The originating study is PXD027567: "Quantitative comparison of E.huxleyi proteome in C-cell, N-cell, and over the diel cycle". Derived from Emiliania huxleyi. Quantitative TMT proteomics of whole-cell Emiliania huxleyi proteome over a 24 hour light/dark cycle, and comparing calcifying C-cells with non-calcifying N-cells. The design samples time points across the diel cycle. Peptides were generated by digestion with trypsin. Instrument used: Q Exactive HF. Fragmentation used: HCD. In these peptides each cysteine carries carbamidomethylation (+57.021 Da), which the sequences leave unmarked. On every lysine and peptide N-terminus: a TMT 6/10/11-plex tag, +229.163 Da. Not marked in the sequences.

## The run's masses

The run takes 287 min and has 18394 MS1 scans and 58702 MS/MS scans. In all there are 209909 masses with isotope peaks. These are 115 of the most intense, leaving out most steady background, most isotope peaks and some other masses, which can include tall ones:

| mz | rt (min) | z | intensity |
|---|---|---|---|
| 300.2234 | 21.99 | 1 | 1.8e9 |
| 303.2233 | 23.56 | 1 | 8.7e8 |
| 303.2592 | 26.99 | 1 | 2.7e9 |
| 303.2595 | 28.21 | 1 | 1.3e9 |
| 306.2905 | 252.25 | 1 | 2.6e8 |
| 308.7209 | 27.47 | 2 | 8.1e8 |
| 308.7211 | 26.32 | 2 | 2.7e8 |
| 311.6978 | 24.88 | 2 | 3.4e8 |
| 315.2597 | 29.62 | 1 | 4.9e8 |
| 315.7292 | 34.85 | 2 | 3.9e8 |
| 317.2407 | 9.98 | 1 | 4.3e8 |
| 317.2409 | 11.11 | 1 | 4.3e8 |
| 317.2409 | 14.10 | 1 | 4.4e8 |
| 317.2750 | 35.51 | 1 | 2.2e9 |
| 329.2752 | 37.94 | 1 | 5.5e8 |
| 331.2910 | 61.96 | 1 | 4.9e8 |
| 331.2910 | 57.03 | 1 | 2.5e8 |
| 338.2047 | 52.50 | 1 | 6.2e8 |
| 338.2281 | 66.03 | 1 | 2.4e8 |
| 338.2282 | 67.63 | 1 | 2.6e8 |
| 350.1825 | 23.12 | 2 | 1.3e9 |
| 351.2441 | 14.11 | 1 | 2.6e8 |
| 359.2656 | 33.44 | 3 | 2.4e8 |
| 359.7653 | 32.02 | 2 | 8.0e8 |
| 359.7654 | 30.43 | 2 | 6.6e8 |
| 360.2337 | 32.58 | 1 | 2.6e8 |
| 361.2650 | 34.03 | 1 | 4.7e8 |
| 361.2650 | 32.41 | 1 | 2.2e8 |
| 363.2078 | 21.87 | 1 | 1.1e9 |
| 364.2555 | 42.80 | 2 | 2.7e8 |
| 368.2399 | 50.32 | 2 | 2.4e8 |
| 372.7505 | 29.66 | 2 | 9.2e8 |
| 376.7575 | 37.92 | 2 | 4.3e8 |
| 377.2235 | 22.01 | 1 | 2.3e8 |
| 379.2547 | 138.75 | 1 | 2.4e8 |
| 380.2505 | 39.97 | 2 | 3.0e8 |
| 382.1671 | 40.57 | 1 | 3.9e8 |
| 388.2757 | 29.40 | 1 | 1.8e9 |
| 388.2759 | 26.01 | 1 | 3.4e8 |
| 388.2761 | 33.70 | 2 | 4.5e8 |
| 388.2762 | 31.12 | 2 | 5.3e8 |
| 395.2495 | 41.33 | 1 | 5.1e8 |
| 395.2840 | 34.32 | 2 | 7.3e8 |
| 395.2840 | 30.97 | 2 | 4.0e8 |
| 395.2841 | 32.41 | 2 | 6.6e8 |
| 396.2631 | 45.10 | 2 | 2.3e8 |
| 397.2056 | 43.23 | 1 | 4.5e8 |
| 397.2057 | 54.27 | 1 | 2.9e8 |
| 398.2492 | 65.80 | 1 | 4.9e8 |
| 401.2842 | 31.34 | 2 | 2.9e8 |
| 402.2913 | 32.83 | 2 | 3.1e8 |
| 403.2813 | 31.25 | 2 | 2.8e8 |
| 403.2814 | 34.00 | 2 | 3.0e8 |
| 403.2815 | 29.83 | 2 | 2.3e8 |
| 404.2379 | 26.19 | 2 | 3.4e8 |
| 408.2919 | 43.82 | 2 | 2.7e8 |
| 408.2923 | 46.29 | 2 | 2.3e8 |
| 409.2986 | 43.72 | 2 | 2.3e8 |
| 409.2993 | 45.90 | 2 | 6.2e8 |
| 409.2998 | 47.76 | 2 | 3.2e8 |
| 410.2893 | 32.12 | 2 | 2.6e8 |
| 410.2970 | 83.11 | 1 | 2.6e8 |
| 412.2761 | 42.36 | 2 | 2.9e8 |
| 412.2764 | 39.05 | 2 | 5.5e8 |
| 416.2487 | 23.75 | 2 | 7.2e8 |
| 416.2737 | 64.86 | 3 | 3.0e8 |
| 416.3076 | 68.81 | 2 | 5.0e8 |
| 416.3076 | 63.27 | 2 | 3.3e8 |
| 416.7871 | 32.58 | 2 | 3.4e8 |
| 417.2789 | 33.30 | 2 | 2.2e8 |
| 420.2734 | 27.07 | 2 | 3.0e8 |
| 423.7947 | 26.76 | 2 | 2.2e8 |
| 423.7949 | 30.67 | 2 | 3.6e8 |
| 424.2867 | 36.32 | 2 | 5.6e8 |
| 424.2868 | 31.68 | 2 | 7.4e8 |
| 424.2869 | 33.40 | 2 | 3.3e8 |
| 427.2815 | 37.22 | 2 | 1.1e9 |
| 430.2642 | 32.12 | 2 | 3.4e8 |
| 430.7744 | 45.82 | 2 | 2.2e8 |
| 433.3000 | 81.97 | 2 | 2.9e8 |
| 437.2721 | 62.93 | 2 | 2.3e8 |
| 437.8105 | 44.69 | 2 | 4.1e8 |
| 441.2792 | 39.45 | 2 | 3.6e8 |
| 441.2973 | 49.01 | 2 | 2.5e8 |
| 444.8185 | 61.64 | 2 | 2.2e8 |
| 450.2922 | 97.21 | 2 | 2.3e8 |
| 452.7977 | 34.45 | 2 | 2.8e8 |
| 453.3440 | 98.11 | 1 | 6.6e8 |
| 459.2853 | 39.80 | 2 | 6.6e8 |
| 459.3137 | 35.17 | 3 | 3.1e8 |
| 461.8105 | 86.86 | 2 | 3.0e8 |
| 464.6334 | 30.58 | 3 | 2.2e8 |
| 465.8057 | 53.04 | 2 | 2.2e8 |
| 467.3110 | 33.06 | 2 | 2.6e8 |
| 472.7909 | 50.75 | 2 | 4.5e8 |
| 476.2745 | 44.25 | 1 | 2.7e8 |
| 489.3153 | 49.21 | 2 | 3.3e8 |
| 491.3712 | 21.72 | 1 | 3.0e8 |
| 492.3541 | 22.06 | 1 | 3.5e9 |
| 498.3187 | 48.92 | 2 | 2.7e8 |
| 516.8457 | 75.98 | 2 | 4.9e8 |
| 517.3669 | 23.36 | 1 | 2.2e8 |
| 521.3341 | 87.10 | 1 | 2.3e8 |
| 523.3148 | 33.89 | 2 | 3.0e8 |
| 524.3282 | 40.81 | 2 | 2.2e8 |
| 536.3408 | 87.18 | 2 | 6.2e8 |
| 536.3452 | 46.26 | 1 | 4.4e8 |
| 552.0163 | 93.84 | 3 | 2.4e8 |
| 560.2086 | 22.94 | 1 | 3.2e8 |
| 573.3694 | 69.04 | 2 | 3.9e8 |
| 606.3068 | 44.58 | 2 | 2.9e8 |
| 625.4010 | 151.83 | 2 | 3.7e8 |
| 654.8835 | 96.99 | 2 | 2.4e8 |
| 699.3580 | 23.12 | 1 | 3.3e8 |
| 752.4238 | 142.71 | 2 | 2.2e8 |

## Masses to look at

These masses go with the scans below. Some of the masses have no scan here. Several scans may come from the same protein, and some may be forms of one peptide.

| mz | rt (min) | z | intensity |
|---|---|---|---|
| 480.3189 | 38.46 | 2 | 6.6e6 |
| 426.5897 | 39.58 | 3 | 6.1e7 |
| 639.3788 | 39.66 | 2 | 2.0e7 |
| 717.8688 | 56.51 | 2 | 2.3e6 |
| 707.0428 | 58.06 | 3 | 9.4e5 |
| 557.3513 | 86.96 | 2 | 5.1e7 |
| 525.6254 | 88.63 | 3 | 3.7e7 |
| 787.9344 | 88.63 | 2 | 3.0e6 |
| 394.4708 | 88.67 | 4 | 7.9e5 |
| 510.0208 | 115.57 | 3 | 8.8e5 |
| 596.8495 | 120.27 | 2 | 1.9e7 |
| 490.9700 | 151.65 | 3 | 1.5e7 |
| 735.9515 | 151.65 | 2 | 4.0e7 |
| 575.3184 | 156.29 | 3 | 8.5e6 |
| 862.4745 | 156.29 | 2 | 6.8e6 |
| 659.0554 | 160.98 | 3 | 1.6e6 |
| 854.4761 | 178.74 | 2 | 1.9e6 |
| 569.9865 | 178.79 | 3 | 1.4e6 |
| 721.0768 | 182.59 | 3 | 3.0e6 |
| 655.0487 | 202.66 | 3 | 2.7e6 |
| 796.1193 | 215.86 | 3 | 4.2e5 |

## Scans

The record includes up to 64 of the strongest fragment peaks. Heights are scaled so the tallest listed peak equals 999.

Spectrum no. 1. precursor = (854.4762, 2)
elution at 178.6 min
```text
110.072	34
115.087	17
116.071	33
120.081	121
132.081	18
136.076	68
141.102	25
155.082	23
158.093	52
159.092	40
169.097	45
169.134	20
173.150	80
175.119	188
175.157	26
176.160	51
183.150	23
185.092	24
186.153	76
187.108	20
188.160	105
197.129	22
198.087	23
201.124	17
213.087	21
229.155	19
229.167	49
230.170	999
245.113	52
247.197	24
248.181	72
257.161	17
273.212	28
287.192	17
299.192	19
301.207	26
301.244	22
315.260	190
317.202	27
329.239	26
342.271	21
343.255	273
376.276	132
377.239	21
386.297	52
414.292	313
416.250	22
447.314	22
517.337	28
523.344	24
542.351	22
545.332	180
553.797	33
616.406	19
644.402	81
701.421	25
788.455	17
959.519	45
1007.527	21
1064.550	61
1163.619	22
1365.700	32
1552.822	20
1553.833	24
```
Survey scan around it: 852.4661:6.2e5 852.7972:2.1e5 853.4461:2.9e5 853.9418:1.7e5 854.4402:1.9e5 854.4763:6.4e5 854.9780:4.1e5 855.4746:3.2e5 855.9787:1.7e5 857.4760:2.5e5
Ion assignments: imm F = 120.08; y1-NH3 = 158.09; y1 = 175.12; tag ion = 230.17; y2-NH3 = 257.16; a1 = 315.26; b1 = 343.26; a2 = 386.30; b2 = 414.29; a3 = 517.34; b3 = 545.33; a4 = 616.41; b4 = 644.40; b5 = 701.42; b6 = 788.46; b8 = 959.52; y10 = 1007.53; y11 = 1064.55; b10 = 1163.62; y14 = 1365.70
Peptide: LAMVGSGNFGSALVR
Estimated probability: 0.99
Source protein: Glycerol-3-phosphate dehydrogenase [NAD(+)] (EHUX00137_LOCUS27898, A0A7S3WME9)

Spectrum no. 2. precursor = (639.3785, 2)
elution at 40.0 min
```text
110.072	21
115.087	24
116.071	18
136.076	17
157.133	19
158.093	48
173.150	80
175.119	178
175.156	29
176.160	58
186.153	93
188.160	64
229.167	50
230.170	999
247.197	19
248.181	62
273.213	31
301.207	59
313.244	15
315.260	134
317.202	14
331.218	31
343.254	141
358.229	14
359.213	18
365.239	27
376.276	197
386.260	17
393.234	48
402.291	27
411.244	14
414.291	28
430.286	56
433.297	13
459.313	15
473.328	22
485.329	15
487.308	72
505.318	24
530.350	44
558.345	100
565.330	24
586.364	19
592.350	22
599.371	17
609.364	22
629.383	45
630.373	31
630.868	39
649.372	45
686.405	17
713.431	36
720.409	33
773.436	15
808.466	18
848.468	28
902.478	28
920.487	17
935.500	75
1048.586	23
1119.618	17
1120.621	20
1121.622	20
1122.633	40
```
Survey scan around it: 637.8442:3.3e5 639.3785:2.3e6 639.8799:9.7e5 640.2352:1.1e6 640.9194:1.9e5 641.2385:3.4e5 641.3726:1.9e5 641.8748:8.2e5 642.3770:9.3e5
Ion assignments: tag ion = 230.17; a1 = 315.26; b1 = 343.25; y1 = 376.28; a2 = 402.29; b2 = 430.29; a3 = 459.31; b3 = 487.31; y2 = 505.32; a4 = 530.35; b4 = 558.35; y3 = 592.35; b5 = 629.38; parent-H2O++ = 630.37; parent-NH3++ = 630.87; y4 = 649.37; b6 = 686.41; y5 = 720.41; b7 = 773.44; y7 = 848.47; b8 = 902.48; y8 = 935.50
Peptide: LSGAAGSEK
Estimated probability: 0.99
Source protein: Glycerol-3-phosphate dehydrogenase [NAD(+)] (EHUX00137_LOCUS27898, A0A7S3WME9)

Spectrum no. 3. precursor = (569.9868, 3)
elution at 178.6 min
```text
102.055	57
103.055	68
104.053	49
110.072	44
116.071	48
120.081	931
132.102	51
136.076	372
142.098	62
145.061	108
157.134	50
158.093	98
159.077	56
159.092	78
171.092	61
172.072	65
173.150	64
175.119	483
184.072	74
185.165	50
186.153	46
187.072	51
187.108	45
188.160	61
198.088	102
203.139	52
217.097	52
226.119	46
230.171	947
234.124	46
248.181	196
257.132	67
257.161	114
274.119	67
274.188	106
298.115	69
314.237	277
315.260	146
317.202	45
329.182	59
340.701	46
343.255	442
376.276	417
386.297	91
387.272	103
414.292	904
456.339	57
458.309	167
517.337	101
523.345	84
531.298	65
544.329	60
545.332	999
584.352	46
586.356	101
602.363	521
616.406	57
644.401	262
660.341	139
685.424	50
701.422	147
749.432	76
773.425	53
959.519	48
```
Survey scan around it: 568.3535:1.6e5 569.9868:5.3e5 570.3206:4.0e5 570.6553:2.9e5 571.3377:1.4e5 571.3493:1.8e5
Same neutral mass as scan 1, at another charge and at about the same time. Recurring here: scan 1's b1, b2, b3, b4, b5, b8 and y1.
Ion assignments: imm M = 104.05; imm F = 120.08; int. GS = 145.06; y1-NH3 = 158.09; int. SA = 159.08; int. GN = 172.07; y1 = 175.12; tag ion = 230.17; y2-NH3 = 257.16; y2 = 274.19; a1 = 315.26; int. GSAL = 329.18; b1 = 343.26; a2 = 386.30; y3 = 387.27; b2 = 414.29; y4 = 458.31; a3 = 517.34; b3 = 545.33; y6-H2O = 584.35; y6 = 602.36; a4 = 616.41; b4 = 644.40; b5 = 701.42; y7 = 749.43; b8 = 959.52
Peptide: LAMVGSGNFGSALVR
Estimated probability: 0.98
Source protein: Glycerol-3-phosphate dehydrogenase [NAD(+)] (EHUX00137_LOCUS27898, A0A7S3WME9)

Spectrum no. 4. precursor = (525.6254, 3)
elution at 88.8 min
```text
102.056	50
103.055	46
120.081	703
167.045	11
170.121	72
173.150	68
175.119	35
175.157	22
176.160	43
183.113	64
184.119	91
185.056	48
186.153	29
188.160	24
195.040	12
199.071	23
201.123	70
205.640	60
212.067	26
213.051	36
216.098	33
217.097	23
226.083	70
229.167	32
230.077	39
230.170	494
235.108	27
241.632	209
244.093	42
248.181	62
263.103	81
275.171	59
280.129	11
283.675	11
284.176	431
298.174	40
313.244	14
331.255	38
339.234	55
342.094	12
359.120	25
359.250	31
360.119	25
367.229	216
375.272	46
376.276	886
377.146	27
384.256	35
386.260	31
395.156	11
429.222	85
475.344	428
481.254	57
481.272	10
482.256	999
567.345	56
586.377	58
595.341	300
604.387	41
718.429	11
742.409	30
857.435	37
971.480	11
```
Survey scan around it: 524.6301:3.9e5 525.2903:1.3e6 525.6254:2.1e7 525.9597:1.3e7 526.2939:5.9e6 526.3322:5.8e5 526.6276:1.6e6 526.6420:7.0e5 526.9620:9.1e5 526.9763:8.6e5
Ion assignments: imm E = 102.06; imm F = 120.08; b1++ = 184.12; int. NE-CO = 216.10; int. NE-H2O = 226.08; int. DN = 230.08; tag ion = 230.17; int. FD-CO = 235.11; b2++ = 241.63; int. NE = 244.09; int. FD = 263.10; b3++ = 298.17; a1 = 339.23; int. DNE = 359.12; y1-NH3 = 359.25; b1 = 367.23; y1 = 376.28; int. FDN = 377.15; b5++ = 429.22; y2 = 475.34; b2 = 482.26; a3 = 567.35; y3-H2O = 586.38; b3 = 595.34; y3 = 604.39; y4 = 718.43; b4 = 742.41; b5 = 857.44; b6 = 971.48
Peptide: HDIFDNEVK
Estimated probability: 0.99
Source protein: Glycerol-3-phosphate dehydrogenase [NAD(+)] (EHUX00137_LOCUS27898, A0A7S3WME9)

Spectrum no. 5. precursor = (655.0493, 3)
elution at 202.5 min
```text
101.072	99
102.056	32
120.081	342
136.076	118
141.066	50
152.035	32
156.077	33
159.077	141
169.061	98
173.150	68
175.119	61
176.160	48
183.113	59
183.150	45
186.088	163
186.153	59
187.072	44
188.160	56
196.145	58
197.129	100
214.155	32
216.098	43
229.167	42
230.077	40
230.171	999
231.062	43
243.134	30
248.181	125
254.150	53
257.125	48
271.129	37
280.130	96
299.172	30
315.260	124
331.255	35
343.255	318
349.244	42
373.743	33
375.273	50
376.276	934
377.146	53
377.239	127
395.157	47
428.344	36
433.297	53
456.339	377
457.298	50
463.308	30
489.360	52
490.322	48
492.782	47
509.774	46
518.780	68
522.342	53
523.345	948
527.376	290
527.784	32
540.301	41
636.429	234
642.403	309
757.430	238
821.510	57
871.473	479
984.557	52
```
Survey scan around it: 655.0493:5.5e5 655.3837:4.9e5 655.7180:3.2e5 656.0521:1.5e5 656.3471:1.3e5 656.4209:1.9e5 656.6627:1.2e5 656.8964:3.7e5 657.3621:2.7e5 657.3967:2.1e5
Ion assignments: imm Q = 101.07; imm F = 120.08; int. SA-H2O = 141.07; int. SA = 159.08; int. GQ = 186.09; int. AD = 187.07; int. SAG = 216.10; int. DN = 230.08; tag ion = 230.17; int. DD = 231.06; int. AGQ = 257.13; int. GQL = 299.17; a1 = 315.26; b1 = 343.26; y1 = 376.28; a2 = 428.34; b2 = 456.34; y2 = 523.35; b3 = 527.38; y3 = 636.43; b4 = 642.40; b5 = 757.43; y5 = 821.51; b6 = 871.47; b7 = 984.56
Peptide: LLADDNLSAGQLFK
Estimated probability: 0.99
Source protein: Cyclic nucleotide-binding domain-containing protein (EMIHUDRAFT_450168, R1EKF4)

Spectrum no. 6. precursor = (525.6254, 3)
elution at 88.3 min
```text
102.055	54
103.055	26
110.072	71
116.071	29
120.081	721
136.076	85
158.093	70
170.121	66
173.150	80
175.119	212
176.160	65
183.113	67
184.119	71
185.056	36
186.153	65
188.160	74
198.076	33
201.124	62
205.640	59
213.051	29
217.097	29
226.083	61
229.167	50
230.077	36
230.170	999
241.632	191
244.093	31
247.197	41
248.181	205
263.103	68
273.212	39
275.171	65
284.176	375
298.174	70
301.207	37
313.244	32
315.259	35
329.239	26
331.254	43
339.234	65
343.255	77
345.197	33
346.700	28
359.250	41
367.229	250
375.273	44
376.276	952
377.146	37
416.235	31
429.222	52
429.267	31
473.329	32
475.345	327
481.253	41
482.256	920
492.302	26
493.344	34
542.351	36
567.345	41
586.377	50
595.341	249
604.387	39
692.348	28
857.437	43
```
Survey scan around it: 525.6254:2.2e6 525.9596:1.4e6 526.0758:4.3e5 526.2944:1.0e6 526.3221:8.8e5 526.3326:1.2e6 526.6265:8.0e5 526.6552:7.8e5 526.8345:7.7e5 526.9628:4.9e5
Same precursor as scan 4. The peaks in common include that scan's b2++, b3, b3++, b5, b5++, y1, y2 and y3.
Ion assignments: imm E = 102.06; imm H = 110.07; imm F = 120.08; b1++ = 184.12; int. NE-H2O = 226.08; int. DN = 230.08; tag ion = 230.17; b2++ = 241.63; int. NE = 244.09; int. FD = 263.10; b3++ = 298.17; a1 = 339.23; y1-NH3 = 359.25; b1 = 367.23; y1 = 376.28; int. FDN = 377.15; b5++ = 429.22; y2 = 475.35; b2 = 482.26; a3 = 567.35; y3-H2O = 586.38; b3 = 595.34; y3 = 604.39; b5 = 857.44
Peptide: HDIFDNEVK
Estimated probability: 0.99
Source protein: Glycerol-3-phosphate dehydrogenase [NAD(+)] (EHUX00137_LOCUS27898, A0A7S3WME9)

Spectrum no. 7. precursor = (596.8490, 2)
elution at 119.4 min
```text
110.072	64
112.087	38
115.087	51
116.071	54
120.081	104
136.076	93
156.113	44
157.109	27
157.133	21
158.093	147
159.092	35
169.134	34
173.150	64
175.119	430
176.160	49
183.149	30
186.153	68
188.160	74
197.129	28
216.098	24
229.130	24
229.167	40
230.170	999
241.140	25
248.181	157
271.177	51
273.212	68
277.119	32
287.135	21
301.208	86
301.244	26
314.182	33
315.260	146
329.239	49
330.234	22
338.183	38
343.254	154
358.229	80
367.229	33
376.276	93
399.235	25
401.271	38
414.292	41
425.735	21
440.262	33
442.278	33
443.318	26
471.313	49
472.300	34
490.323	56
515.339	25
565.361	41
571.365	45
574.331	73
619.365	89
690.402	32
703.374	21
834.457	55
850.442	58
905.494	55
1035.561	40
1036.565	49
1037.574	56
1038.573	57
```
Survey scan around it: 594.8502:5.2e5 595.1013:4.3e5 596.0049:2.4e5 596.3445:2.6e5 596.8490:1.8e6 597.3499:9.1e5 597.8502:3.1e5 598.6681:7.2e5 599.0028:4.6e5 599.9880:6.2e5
Ion assignments: imm R-NH3 = 112.09; imm F = 120.08; y1-H2O = 157.11; y1-NH3 = 158.09; y1 = 175.12; int. ASG = 216.10; tag ion = 230.17; y2-NH3 = 271.18; int. ASGA = 287.14; a1 = 315.26; b1 = 343.25; y4-NH3 = 399.24; b2 = 490.32; y6 = 574.33; b3 = 619.37; b4 = 690.40; y7 = 703.37; b6 = 834.46; y8 = 850.44; b7 = 905.49
Peptide: IFEASGALR
Estimated probability: 0.99
Source protein: Cyclic nucleotide-binding domain-containing protein (EMIHUDRAFT_450168, R1EKF4)

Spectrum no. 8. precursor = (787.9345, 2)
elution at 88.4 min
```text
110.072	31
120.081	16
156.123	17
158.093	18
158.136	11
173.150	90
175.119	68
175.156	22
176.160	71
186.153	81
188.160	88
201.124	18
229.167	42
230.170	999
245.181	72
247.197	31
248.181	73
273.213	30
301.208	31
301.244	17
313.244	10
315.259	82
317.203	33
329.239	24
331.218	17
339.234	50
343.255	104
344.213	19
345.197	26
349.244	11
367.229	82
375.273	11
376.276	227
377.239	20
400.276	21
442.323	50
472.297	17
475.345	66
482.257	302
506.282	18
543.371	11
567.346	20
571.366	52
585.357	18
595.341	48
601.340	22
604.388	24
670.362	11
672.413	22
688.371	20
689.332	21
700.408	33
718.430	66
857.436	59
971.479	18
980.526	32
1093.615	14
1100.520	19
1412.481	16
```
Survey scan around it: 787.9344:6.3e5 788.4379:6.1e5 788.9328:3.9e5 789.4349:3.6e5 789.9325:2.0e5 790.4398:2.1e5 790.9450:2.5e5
Same neutral mass as scan 4, in a different charge state and at about the same time. Shared peaks include that scan's b2, b3, b5, b6, y1, y2, y3 and y4.
Ion assignments: imm H = 110.07; imm F = 120.08; tag ion = 230.17; a1 = 339.23; b1 = 367.23; y1 = 376.28; y2 = 475.35; b2 = 482.26; a3 = 567.35; b3 = 595.34; y3 = 604.39; y4 = 718.43; b5 = 857.44; b6 = 971.48; y6 = 980.53; y7 = 1093.62; b7 = 1100.52
Peptide: HDIFDNEVK
Estimated probability: 0.99
Source protein: Glycerol-3-phosphate dehydrogenase [NAD(+)] (EHUX00137_LOCUS27898, A0A7S3WME9)

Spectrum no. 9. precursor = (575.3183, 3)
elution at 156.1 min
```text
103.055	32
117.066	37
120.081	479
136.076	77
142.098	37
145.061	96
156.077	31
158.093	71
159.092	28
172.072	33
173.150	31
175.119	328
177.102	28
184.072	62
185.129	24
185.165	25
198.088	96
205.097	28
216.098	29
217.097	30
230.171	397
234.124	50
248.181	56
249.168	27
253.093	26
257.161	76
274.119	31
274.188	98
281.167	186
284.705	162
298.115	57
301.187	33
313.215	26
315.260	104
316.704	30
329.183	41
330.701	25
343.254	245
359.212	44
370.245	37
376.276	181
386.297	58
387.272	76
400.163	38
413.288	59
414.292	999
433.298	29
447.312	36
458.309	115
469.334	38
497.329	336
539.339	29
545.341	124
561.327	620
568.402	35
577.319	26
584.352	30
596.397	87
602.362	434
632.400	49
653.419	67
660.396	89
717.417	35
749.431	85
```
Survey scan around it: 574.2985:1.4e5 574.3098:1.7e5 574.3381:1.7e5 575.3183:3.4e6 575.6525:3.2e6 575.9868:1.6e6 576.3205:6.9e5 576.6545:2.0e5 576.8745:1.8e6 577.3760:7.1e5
Against scan 3, this peptide measures about 15.99 Da heavier. The peaks in common include scan 3's b1, b2, y1, y2, y3, y4, y6 and y7. Shifted by that mass: that scan's b3 to 561.33, b4 to 660.40, b5 to 717.42.
Ion assignments: int. GS-CO = 117.07; imm F = 120.08; int. GS = 145.06; y1-NH3 = 158.09; int. GN = 172.07; y1 = 175.12; int. FG-CO = 177.10; int. AL = 185.13; int. GSA-H2O = 198.09; int. FG = 205.10; int. GSA = 216.10; tag ion = 230.17; y2-NH3 = 257.16; y2 = 274.19; a1 = 315.26; int. GSAL = 329.18; b1 = 343.25; y3-NH3 = 370.25; a2 = 386.30; y3 = 387.27; b2 = 414.29; y4 = 458.31; b3-CH4SO = 497.33; y5 = 545.34; b3 = 561.33; y6-H2O = 584.35; b4-CH4SO = 596.40; y6 = 602.36; a4 = 632.40; b5-CH4SO = 653.42; b4 = 660.40; b5 = 717.42; y7 = 749.43
Peptide: LAM(+15.99)VGSGNFGSALVR
Estimated probability: 0.99
Source protein: Glycerol-3-phosphate dehydrogenase [NAD(+)] (EHUX00137_LOCUS27898, A0A7S3WME9)

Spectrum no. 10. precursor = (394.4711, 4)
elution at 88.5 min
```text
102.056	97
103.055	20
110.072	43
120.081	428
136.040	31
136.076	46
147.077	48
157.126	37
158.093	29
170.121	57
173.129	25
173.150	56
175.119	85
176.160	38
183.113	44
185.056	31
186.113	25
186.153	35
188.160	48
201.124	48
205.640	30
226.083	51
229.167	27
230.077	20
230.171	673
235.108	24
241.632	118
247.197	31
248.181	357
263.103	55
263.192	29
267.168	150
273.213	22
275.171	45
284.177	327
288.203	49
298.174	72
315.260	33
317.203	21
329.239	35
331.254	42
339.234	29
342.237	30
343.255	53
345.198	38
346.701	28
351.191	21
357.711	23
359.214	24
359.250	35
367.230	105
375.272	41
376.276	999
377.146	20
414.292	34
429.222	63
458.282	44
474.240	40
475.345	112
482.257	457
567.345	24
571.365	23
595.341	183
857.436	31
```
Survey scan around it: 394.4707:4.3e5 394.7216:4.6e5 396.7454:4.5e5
The same neutral mass as scan 8, in a different charge state and at about the same time. The peaks in common include scan 8's b1, b2, b3, b5, y1 and y2.
Ion assignments: imm E = 102.06; imm H = 110.07; imm F = 120.08; int. DN = 230.08; tag ion = 230.17; int. FD-CO = 235.11; b2++ = 241.63; int. FD = 263.10; b3++ = 298.17; a1 = 339.23; y1-NH3 = 359.25; b1 = 367.23; y1 = 376.28; int. FDN = 377.15; b5++ = 429.22; y2 = 475.35; b2 = 482.26; a3 = 567.35; b3 = 595.34; b5 = 857.44
Peptide: HDIFDNEVK
Estimated probability: 0.99
Source protein: Glycerol-3-phosphate dehydrogenase [NAD(+)] (EHUX00137_LOCUS27898, A0A7S3WME9)

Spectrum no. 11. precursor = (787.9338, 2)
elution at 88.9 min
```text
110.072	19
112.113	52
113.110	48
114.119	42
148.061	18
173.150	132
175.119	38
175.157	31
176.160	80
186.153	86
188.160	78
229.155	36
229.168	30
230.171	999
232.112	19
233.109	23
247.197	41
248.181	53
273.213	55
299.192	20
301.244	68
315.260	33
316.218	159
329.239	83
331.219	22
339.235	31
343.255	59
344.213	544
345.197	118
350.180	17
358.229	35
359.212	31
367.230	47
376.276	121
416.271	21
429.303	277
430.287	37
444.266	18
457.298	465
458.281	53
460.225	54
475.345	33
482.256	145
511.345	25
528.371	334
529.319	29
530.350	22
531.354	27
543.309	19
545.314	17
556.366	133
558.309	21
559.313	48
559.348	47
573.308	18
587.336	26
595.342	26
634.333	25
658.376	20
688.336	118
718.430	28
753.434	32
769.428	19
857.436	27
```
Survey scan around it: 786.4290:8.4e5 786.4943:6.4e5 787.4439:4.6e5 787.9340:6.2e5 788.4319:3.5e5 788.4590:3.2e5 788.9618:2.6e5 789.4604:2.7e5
Same neutral mass as scan 4, in a different charge state and at about the same time. Recurring here: that scan's b1, b2, b3, b5, y1, y2 and y4.
Ion assignments: imm H = 110.07; tag ion = 230.17; a1 = 339.24; b1 = 367.23; y1 = 376.28; y2 = 475.35; b2 = 482.26; b3 = 595.34; y4 = 718.43; b5 = 857.44
Peptide: HDIFDNEVK
Estimated probability: 0.90
Source protein: Glycerol-3-phosphate dehydrogenase [NAD(+)] (EHUX00137_LOCUS27898, A0A7S3WME9)

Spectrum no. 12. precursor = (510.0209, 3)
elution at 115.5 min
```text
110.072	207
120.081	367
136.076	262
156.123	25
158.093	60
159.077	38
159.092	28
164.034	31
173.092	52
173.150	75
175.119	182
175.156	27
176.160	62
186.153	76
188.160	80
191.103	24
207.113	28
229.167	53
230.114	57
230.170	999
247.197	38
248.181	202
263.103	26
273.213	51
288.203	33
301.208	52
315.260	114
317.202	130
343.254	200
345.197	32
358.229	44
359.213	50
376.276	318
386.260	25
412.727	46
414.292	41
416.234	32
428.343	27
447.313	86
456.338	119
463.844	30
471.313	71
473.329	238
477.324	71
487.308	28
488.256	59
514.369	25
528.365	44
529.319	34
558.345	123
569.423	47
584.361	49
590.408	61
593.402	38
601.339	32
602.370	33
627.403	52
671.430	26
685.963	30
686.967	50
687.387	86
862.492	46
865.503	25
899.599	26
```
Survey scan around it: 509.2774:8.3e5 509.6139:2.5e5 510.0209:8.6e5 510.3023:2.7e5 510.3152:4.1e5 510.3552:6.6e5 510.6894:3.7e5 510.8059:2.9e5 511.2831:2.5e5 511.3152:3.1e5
Ion assignments: tag ion = 230.17; a1 = 315.26; b1 = 343.25; y1 = 376.28; a2 = 428.34; b2 = 456.34; b4++ = 463.84; y4-H2O++ = 471.31; y2 = 473.33; b5++ = 528.37; b3 = 569.42; y3-H2O = 584.36; y6++ = 593.40; y3 = 602.37
Peptide: LLLKEPK
Estimated probability: 0.90
Source protein: Cullin family profile domain-containing protein (EHUX00137_LOCUS14901, A0A7S3S6S0)

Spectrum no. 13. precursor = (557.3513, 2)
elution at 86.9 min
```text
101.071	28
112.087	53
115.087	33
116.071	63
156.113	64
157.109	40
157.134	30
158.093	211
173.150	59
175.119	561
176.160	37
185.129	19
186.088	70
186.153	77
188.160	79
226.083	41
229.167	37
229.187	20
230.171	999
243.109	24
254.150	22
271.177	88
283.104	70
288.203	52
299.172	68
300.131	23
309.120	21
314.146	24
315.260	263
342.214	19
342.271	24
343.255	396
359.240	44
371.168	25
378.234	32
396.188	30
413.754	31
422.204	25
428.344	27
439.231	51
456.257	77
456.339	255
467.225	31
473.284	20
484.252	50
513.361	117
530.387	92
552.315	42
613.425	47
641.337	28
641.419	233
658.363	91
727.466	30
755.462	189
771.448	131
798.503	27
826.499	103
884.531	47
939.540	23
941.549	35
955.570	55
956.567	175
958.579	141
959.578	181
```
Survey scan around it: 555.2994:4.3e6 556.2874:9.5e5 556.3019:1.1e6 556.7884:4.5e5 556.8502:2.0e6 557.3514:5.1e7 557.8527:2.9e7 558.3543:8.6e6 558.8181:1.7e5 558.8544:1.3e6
Ion assignments: imm Q = 101.07; imm R-NH3 = 112.09; y1-H2O = 157.11; int. AL-CO = 157.13; y1-NH3 = 158.09; y1 = 175.12; int. AL = 185.13; int. GQ = 186.09; tag ion = 230.17; int. QN = 243.11; y2-NH3 = 271.18; y2 = 288.20; int. LGQ = 299.17; int. GQN = 300.13; int. QNA = 314.15; a1 = 315.26; y3-NH3 = 342.21; b1 = 343.26; y3 = 359.24; int. GQNA = 371.17; a2 = 428.34; y4-NH3 = 456.26; b2 = 456.34; y4 = 473.28; b3 = 513.36; a4 = 613.43; y6-NH3 = 641.34; b4 = 641.42; y6 = 658.36; a5 = 727.47; b5 = 755.46; y7 = 771.45; a6 = 798.50; b6 = 826.50
Peptide: ILGQNALR
Estimated probability: 0.99
Source protein: Glycerol-3-phosphate dehydrogenase [NAD(+)] (EHUX00137_LOCUS27898, A0A7S3WME9)

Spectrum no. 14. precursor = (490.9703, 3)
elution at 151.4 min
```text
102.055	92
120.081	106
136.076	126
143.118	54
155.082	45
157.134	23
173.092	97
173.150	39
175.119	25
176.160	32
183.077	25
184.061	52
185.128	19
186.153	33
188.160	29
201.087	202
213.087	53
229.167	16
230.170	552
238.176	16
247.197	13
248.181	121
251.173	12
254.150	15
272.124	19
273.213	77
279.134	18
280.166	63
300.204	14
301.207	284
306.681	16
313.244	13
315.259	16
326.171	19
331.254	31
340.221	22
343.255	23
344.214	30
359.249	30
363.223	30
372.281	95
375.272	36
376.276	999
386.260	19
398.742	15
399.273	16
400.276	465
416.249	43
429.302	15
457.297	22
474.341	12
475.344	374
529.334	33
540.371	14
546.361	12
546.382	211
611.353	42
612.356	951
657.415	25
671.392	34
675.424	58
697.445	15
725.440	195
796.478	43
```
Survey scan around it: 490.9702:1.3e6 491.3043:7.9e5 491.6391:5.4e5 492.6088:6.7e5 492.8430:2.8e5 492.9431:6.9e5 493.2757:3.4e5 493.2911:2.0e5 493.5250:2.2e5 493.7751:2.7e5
Ion assignments: imm E = 102.06; int. LA-CO = 157.13; int. AE-CO = 173.09; int. AE-H2O = 183.08; int. LA = 185.13; int. AE = 201.09; int. PD = 213.09; tag ion = 230.17; y2++ = 238.18; int. AEA = 272.12; a1 = 273.21; b1 = 301.21; int. PDL = 326.17; y1-NH3 = 359.25; a2 = 372.28; y1 = 376.28; b2 = 400.28; y2 = 475.34; y3 = 546.38; b4 = 612.36; y4-H2O = 657.42; y4 = 675.42; a5 = 697.45; b5 = 725.44; b6 = 796.48
Peptide: AVPDLAEAVK
Estimated probability: 0.99
Source protein: Glycerol-3-phosphate dehydrogenase [NAD(+)] (EHUX00137_LOCUS27898, A0A7S3WME9)

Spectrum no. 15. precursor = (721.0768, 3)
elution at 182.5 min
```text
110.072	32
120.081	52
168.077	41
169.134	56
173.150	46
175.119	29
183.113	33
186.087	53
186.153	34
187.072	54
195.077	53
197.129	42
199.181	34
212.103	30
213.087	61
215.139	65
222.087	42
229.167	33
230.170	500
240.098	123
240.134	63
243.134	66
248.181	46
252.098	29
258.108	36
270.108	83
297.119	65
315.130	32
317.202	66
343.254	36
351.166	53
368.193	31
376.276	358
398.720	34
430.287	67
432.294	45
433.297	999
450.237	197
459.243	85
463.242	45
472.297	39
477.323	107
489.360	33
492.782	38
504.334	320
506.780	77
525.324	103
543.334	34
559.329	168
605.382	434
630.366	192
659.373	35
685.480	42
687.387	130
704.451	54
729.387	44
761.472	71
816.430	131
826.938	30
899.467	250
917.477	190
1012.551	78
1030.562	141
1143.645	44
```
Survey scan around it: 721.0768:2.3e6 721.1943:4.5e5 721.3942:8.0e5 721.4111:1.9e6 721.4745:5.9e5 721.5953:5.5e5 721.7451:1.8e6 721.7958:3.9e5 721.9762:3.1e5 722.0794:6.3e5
Ion assignments: int. QG = 186.09; int. GE = 187.07; int. TL-H2O = 197.13; int. TL = 215.14; tag ion = 230.17; int. EQ-H2O = 240.10; int. LE = 243.13; int. EQ = 258.11; int. EQG-H2O = 297.12; int. EQG = 315.13; b1 = 317.20; y1 = 376.28; b2 = 430.29; y2 = 433.30; y3 = 504.33; b3 = 559.33; y4 = 605.38; b4 = 630.37; b5 = 687.39; y5 = 704.45; y6 = 761.47; b6 = 816.43; b7-H2O = 899.47; b7 = 917.48; b8-H2O = 1012.55; b8 = 1030.56; b9 = 1143.65
Peptide: SLEAGETLIEQGVTAGK
Estimated probability: 0.99
Source protein: Cyclic nucleotide-binding domain-containing protein (EMIHUDRAFT_450168, R1EKF4)

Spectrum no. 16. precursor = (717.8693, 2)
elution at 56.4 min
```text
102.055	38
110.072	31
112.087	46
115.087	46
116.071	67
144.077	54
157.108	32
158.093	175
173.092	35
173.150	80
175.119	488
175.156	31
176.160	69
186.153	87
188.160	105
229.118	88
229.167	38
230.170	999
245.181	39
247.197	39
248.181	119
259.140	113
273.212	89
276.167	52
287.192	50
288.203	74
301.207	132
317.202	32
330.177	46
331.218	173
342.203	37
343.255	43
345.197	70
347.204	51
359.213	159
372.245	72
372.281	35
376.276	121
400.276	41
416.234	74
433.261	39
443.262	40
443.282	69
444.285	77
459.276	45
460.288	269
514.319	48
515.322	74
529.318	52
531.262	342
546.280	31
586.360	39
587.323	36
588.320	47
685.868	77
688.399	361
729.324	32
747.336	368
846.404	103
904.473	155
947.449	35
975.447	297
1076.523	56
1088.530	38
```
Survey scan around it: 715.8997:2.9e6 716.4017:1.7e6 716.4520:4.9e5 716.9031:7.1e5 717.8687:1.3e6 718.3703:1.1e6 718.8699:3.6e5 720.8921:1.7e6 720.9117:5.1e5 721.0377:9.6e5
Ion assignments: imm E = 102.06; imm R-NH3 = 112.09; y1-H2O = 157.11; y1-NH3 = 158.09; int. AT = 173.09; y1 = 175.12; int. VE = 229.12; tag ion = 230.17; y2-NH3 = 259.14; y2 = 276.17; y3-NH3 = 330.18; a1 = 331.22; int. VEL = 342.20; y3 = 347.20; b1 = 359.21; b2 = 416.23; y4-NH3 = 443.26; y4 = 460.29; b3 = 531.26; y6 = 688.40; b5-H2O = 729.32; b5 = 747.34; b6 = 846.40; y8 = 904.47; a7 = 947.45; b7 = 975.45; y10 = 1076.52; b8 = 1088.53
Peptide: EGDTDVELATR
Estimated probability: 0.99
Source protein: Cyclic nucleotide-binding domain-containing protein (EMIHUDRAFT_450168, R1EKF4)

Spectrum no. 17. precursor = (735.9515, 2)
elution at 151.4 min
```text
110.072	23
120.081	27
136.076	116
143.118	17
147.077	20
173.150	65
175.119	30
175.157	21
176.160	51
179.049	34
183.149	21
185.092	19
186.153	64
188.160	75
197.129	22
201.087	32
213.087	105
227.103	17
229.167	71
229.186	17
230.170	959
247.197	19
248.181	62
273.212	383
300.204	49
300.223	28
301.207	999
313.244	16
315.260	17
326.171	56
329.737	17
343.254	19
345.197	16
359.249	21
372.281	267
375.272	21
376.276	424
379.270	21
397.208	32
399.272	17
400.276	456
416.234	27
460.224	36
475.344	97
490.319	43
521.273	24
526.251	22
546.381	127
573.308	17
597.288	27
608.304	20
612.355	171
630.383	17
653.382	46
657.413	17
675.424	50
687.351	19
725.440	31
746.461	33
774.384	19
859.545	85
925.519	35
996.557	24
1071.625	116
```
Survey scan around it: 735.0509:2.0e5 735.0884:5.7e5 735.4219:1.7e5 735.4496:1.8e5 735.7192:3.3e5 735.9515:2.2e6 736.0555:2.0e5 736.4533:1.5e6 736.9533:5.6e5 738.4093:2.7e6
Same neutral mass as scan 14, at another charge and at about the same time. The peaks in common include scan 14's b1, b2, b4, b5, y1, y2, y3 and y4.
Ion assignments: int. PD-CO = 185.09; int. VP = 197.13; int. AE = 201.09; int. PD = 213.09; tag ion = 230.17; a1 = 273.21; b1 = 301.21; int. PDL = 326.17; y1-NH3 = 359.25; a2 = 372.28; y1 = 376.28; int. PDLA = 397.21; b2 = 400.28; y2 = 475.34; int. PDLAE = 526.25; y3 = 546.38; int. PDLAEA = 597.29; b4 = 612.36; y4-H2O = 657.41; y4 = 675.42; b5 = 725.44; y5 = 746.46; y6 = 859.55; b7 = 925.52; b8 = 996.56; y8 = 1071.63
Peptide: AVPDLAEAVK
Estimated probability: 0.99
Source protein: Glycerol-3-phosphate dehydrogenase [NAD(+)] (EHUX00137_LOCUS27898, A0A7S3WME9)

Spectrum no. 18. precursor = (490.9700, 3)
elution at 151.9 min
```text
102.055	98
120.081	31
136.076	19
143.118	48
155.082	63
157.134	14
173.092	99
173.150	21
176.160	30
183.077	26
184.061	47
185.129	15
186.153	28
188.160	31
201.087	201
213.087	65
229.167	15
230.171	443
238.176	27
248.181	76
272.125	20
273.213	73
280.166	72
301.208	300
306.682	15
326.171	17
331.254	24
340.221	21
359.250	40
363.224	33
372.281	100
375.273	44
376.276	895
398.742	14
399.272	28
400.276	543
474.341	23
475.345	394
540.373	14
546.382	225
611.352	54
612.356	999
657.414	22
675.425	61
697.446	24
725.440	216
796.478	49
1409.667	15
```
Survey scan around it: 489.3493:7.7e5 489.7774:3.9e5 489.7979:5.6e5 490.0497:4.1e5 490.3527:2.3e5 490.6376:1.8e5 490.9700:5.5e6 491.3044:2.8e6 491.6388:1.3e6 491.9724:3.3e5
The same neutral mass as scan 17, at another charge. Shared peaks include scan 17's b1, b2, b4, b5, y1, y2, y3 and y4.
Ion assignments: imm E = 102.06; int. LA-CO = 157.13; int. AE-CO = 173.09; int. AE-H2O = 183.08; int. LA = 185.13; int. AE = 201.09; int. PD = 213.09; tag ion = 230.17; y2++ = 238.18; int. AEA = 272.13; a1 = 273.21; b1 = 301.21; int. PDL = 326.17; y1-NH3 = 359.25; a2 = 372.28; y1 = 376.28; b2 = 400.28; y2 = 475.35; y3 = 546.38; b4 = 612.36; y4-H2O = 657.41; y4 = 675.43; a5 = 697.45; b5 = 725.44; b6 = 796.48
Peptide: AVPDLAEAVK
Estimated probability: 0.99
Source protein: Glycerol-3-phosphate dehydrogenase [NAD(+)] (EHUX00137_LOCUS27898, A0A7S3WME9)

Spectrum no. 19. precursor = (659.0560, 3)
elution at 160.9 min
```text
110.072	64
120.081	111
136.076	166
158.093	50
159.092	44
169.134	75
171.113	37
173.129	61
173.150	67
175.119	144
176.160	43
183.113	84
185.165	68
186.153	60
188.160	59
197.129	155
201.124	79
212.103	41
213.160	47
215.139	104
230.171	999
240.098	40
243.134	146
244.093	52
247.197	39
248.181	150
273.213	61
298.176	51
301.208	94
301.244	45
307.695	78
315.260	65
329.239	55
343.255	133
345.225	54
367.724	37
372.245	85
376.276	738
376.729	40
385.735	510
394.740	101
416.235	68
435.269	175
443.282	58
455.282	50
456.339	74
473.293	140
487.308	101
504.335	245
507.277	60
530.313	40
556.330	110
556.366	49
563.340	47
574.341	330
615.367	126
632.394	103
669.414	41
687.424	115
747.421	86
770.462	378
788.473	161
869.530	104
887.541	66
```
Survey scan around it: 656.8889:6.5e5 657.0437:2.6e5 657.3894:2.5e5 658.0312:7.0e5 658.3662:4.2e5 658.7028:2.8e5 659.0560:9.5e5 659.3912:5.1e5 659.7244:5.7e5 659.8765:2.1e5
Ion assignments: tag ion = 230.17; a1 = 273.21; b1 = 301.21; b2 = 372.25; y1 = 376.28; b3-H2O = 455.28; b3 = 473.29; y2-NH3 = 487.31; y2 = 504.34; b4-H2O = 556.33; b4 = 574.34; y3-NH3 = 615.37; y3 = 632.39; b5-H2O = 669.41; b5 = 687.42; y4 = 747.42; b6-H2O = 770.46; b6 = 788.47; b7-H2O = 869.53; b7 = 887.54
Peptide: AATTLTVLEVDQQK
Estimated probability: 0.99
Source protein: Cyclic nucleotide-binding domain-containing protein (EMIHUDRAFT_450168, R1EKF4)

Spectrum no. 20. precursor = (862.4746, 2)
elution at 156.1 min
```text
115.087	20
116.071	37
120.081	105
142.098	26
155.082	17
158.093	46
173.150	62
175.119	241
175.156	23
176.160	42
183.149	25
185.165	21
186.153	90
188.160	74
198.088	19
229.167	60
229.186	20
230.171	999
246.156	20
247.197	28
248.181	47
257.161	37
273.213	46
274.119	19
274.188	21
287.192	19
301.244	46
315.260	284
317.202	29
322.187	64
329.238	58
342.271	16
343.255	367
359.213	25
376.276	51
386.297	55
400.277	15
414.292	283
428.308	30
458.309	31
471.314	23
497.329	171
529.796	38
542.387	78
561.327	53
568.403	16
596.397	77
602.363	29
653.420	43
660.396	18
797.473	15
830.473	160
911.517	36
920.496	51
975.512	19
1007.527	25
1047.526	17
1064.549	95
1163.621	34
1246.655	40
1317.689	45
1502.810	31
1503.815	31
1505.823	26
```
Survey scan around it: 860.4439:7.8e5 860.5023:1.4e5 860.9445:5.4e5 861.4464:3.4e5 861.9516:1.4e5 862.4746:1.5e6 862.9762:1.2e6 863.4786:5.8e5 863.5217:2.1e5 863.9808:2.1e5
Same neutral mass as scan 9, at another charge and at about the same time. Recurring here: scan 9's b1, b2, b3, b4, y1, y2, y4 and y6.
Ion assignments: imm F = 120.08; y1-NH3 = 158.09; y1 = 175.12; tag ion = 230.17; y2-NH3 = 257.16; y2 = 274.19; a1 = 315.26; b1 = 343.26; a2 = 386.30; b2 = 414.29; y4 = 458.31; b3-CH4SO = 497.33; b3 = 561.33; b4-CH4SO = 596.40; y6 = 602.36; b5-CH4SO = 653.42; b4 = 660.40; b7-CH4SO = 797.47; parent-CH4SO++ = 830.47; b8-CH4SO = 911.52; y9 = 920.50; b8 = 975.51; y10 = 1007.53; y11-NH3 = 1047.53; y11 = 1064.55; y12 = 1163.62; y13-CH4SO = 1246.66; y14-CH4SO = 1317.69
Peptide: LAM(+15.99)VGSGNFGSALVR
Estimated probability: 0.99
Source protein: Glycerol-3-phosphate dehydrogenase [NAD(+)] (EHUX00137_LOCUS27898, A0A7S3WME9)

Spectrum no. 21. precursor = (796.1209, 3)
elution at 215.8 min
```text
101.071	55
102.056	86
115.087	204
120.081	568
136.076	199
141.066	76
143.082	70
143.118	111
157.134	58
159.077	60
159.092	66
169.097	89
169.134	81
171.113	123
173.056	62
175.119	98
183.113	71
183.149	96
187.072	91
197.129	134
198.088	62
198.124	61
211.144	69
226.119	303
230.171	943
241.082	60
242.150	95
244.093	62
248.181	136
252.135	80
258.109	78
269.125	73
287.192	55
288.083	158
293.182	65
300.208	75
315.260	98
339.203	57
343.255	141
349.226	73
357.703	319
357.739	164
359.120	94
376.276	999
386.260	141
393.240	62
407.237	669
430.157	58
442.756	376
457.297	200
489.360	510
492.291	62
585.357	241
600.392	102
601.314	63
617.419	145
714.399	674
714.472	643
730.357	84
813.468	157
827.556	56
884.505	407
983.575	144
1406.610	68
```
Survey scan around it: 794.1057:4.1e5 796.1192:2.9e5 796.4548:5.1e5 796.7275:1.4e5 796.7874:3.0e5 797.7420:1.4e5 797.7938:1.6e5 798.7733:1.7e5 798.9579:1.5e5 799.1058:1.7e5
Ion assignments: imm Q = 101.07; imm E = 102.06; int. AA-CO = 115.09; imm F = 120.08; int. AA = 143.08; int. VA-CO = 143.12; int. AD-CO = 159.08; int. VA = 171.11; int. DG = 173.06; int. LP-CO = 183.15; int. AD = 187.07; int. PQ-CO = 198.12; int. LP = 211.14; int. PQ = 226.12; tag ion = 230.17; int. QL = 242.15; int. ADG = 244.09; int. QE = 258.11; b1 = 287.19; int. DGD = 288.08; int. LPQ = 339.20; y4-NH3++ = 349.23; y4++ = 357.74; int. ADGD = 359.12; y1 = 376.28; b2 = 386.26; b3 = 457.30; y2 = 489.36; b4 = 585.36; y3-NH3 = 600.39; y3 = 617.42; b5 = 714.40; y4 = 714.47; b6 = 813.47; y5 = 827.56; b7 = 884.51; b8 = 983.58
Peptide: GVAQEVAVAADGDFLPQLK
Estimated probability: 0.99
Source protein: Cullin family profile domain-containing protein (EHUX00137_LOCUS14901, A0A7S3S6S0)

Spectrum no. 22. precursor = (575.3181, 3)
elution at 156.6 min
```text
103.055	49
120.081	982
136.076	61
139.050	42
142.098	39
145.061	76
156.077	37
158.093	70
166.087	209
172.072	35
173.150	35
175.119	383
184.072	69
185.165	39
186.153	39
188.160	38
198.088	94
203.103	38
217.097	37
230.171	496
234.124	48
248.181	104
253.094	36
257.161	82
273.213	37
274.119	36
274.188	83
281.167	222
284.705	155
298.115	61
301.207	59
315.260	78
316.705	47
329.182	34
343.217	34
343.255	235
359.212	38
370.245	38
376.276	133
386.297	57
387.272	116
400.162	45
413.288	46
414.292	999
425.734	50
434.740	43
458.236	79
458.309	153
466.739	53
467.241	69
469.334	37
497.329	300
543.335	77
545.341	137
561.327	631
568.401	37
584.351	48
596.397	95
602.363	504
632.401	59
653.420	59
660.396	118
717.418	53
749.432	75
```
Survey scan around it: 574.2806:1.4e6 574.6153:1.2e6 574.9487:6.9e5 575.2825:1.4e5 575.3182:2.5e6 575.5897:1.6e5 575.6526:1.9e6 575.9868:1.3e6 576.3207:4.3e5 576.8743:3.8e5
Same precursor as scan 9. The peaks in common include scan 9's b5, y1, y2, y3, y4, y5, y6 and y7.
Ion assignments: imm F = 120.08; int. GS = 145.06; y1-NH3 = 158.09; int. GN = 172.07; y1 = 175.12; tag ion = 230.17; y2-NH3 = 257.16; y2 = 274.19; a1 = 315.26; int. GSAL = 329.18; b1 = 343.26; y3-NH3 = 370.25; a2 = 386.30; y3 = 387.27; b2 = 414.29; y4 = 458.31; b3-CH4SO = 497.33; y5 = 545.34; b3 = 561.33; y6-H2O = 584.35; b4-CH4SO = 596.40; y6 = 602.36; a4 = 632.40; b5-CH4SO = 653.42; b4 = 660.40; b5 = 717.42; y7 = 749.43
Peptide: LAM(+15.99)VGSGNFGSALVR
Estimated probability: 0.99
Source protein: Glycerol-3-phosphate dehydrogenase [NAD(+)] (EHUX00137_LOCUS27898, A0A7S3WME9)

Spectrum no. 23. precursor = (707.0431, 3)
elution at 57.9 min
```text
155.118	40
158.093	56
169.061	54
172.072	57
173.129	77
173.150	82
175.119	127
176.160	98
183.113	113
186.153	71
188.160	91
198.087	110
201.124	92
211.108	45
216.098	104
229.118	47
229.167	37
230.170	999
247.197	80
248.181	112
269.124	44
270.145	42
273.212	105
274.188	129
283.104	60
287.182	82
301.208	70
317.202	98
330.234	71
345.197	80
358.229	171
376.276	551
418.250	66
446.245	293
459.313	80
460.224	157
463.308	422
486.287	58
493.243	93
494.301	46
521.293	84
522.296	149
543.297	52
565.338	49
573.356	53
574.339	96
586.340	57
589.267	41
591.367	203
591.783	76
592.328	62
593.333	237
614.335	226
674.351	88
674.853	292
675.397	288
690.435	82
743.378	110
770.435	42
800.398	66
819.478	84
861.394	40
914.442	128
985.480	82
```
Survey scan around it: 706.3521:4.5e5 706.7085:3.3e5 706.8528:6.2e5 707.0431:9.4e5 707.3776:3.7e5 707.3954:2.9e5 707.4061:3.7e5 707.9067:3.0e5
Ion assignments: tag ion = 230.17; y3-H2O++ = 287.18; b1 = 317.20; y1 = 376.28; a2 = 418.25; b2 = 446.25; y2 = 463.31; b3 = 543.30; y3-H2O = 573.36; y3-NH3 = 574.34; a4 = 586.34; y3 = 591.37; b4 = 614.34; y4 = 690.44; b5 = 743.38; b6 = 800.40; y5 = 819.48; b7 = 914.44; b8 = 985.48
Peptide: SEPAEGNANTVEVQSK as its M+1 isotope
Estimated probability: 0.99
Source protein: Cyclic nucleotide-binding domain-containing protein (EMIHUDRAFT_450168, R1EKF4)

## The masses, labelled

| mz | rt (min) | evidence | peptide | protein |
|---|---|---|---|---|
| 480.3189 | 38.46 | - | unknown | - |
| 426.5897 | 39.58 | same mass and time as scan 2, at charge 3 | LSGAAGSEK | Glycerol-3-phosphate dehydrogenase [NAD(+)] (A0A7S3WME9) |
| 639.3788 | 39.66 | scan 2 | LSGAAGSEK | Glycerol-3-phosphate dehydrogenase [NAD(+)] (A0A7S3WME9) |
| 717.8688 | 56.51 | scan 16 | EGDTDVELATR | Cyclic nucleotide-binding domain-containing protein (R1EKF4) |
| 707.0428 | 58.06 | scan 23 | SEPAEGNANTVEVQSK as its M+1 isotope | Cyclic nucleotide-binding domain-containing protein (R1EKF4) |
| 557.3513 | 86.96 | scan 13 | ILGQNALR | Glycerol-3-phosphate dehydrogenase [NAD(+)] (A0A7S3WME9) |
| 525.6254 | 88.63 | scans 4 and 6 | HDIFDNEVK | Glycerol-3-phosphate dehydrogenase [NAD(+)] (A0A7S3WME9) |
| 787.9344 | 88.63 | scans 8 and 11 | HDIFDNEVK | Glycerol-3-phosphate dehydrogenase [NAD(+)] (A0A7S3WME9) |
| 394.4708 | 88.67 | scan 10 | HDIFDNEVK | Glycerol-3-phosphate dehydrogenase [NAD(+)] (A0A7S3WME9) |
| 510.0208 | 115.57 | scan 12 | LLLKEPK | Cullin family profile domain-containing protein (A0A7S3S6S0) |
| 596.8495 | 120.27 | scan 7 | IFEASGALR | Cyclic nucleotide-binding domain-containing protein (R1EKF4) |
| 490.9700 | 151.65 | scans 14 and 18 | AVPDLAEAVK | Glycerol-3-phosphate dehydrogenase [NAD(+)] (A0A7S3WME9) |
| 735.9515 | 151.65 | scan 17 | AVPDLAEAVK | Glycerol-3-phosphate dehydrogenase [NAD(+)] (A0A7S3WME9) |
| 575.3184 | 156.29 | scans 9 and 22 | LAM(+15.99)VGSGNFGSALVR | Glycerol-3-phosphate dehydrogenase [NAD(+)] (A0A7S3WME9) |
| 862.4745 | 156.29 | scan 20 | LAM(+15.99)VGSGNFGSALVR | Glycerol-3-phosphate dehydrogenase [NAD(+)] (A0A7S3WME9) |
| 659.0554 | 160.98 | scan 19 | AATTLTVLEVDQQK | Cyclic nucleotide-binding domain-containing protein (R1EKF4) |
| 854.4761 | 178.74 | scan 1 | LAMVGSGNFGSALVR | Glycerol-3-phosphate dehydrogenase [NAD(+)] (A0A7S3WME9) |
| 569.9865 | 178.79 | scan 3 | LAMVGSGNFGSALVR | Glycerol-3-phosphate dehydrogenase [NAD(+)] (A0A7S3WME9) |
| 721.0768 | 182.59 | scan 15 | SLEAGETLIEQGVTAGK | Cyclic nucleotide-binding domain-containing protein (R1EKF4) |
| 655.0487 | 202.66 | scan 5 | LLADDNLSAGQLFK | Cyclic nucleotide-binding domain-containing protein (R1EKF4) |
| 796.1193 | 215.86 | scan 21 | GVAQEVAVAADGDFLPQLK | Cullin family profile domain-containing protein (A0A7S3S6S0) |

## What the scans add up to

- Scans 1, 2, 3, 4, 6, 8, 9, 10, 11, 13, 14, 17, 18, 20 and 22: 5 peptides of Glycerol-3-phosphate dehydrogenase [NAD(+)] (EHUX00137_LOCUS27898, A0A7S3WME9). These scans cover residues 32-72 and 110-119 of its 381 residues.
- Scans 5, 7, 15, 16, 19 and 23: 6 peptides of Cyclic nucleotide-binding domain-containing protein (EMIHUDRAFT_450168, R1EKF4). These scans cover residues 45-70, 86-96, 119-132, 136-149 and 260-275 of its 579 residues.
- Scans 12 and 21: 2 peptides of Cullin family profile domain-containing protein (EHUX00137_LOCUS14901, A0A7S3S6S0). These scans cover residues 82-100 and 610-616 of its 734 residues.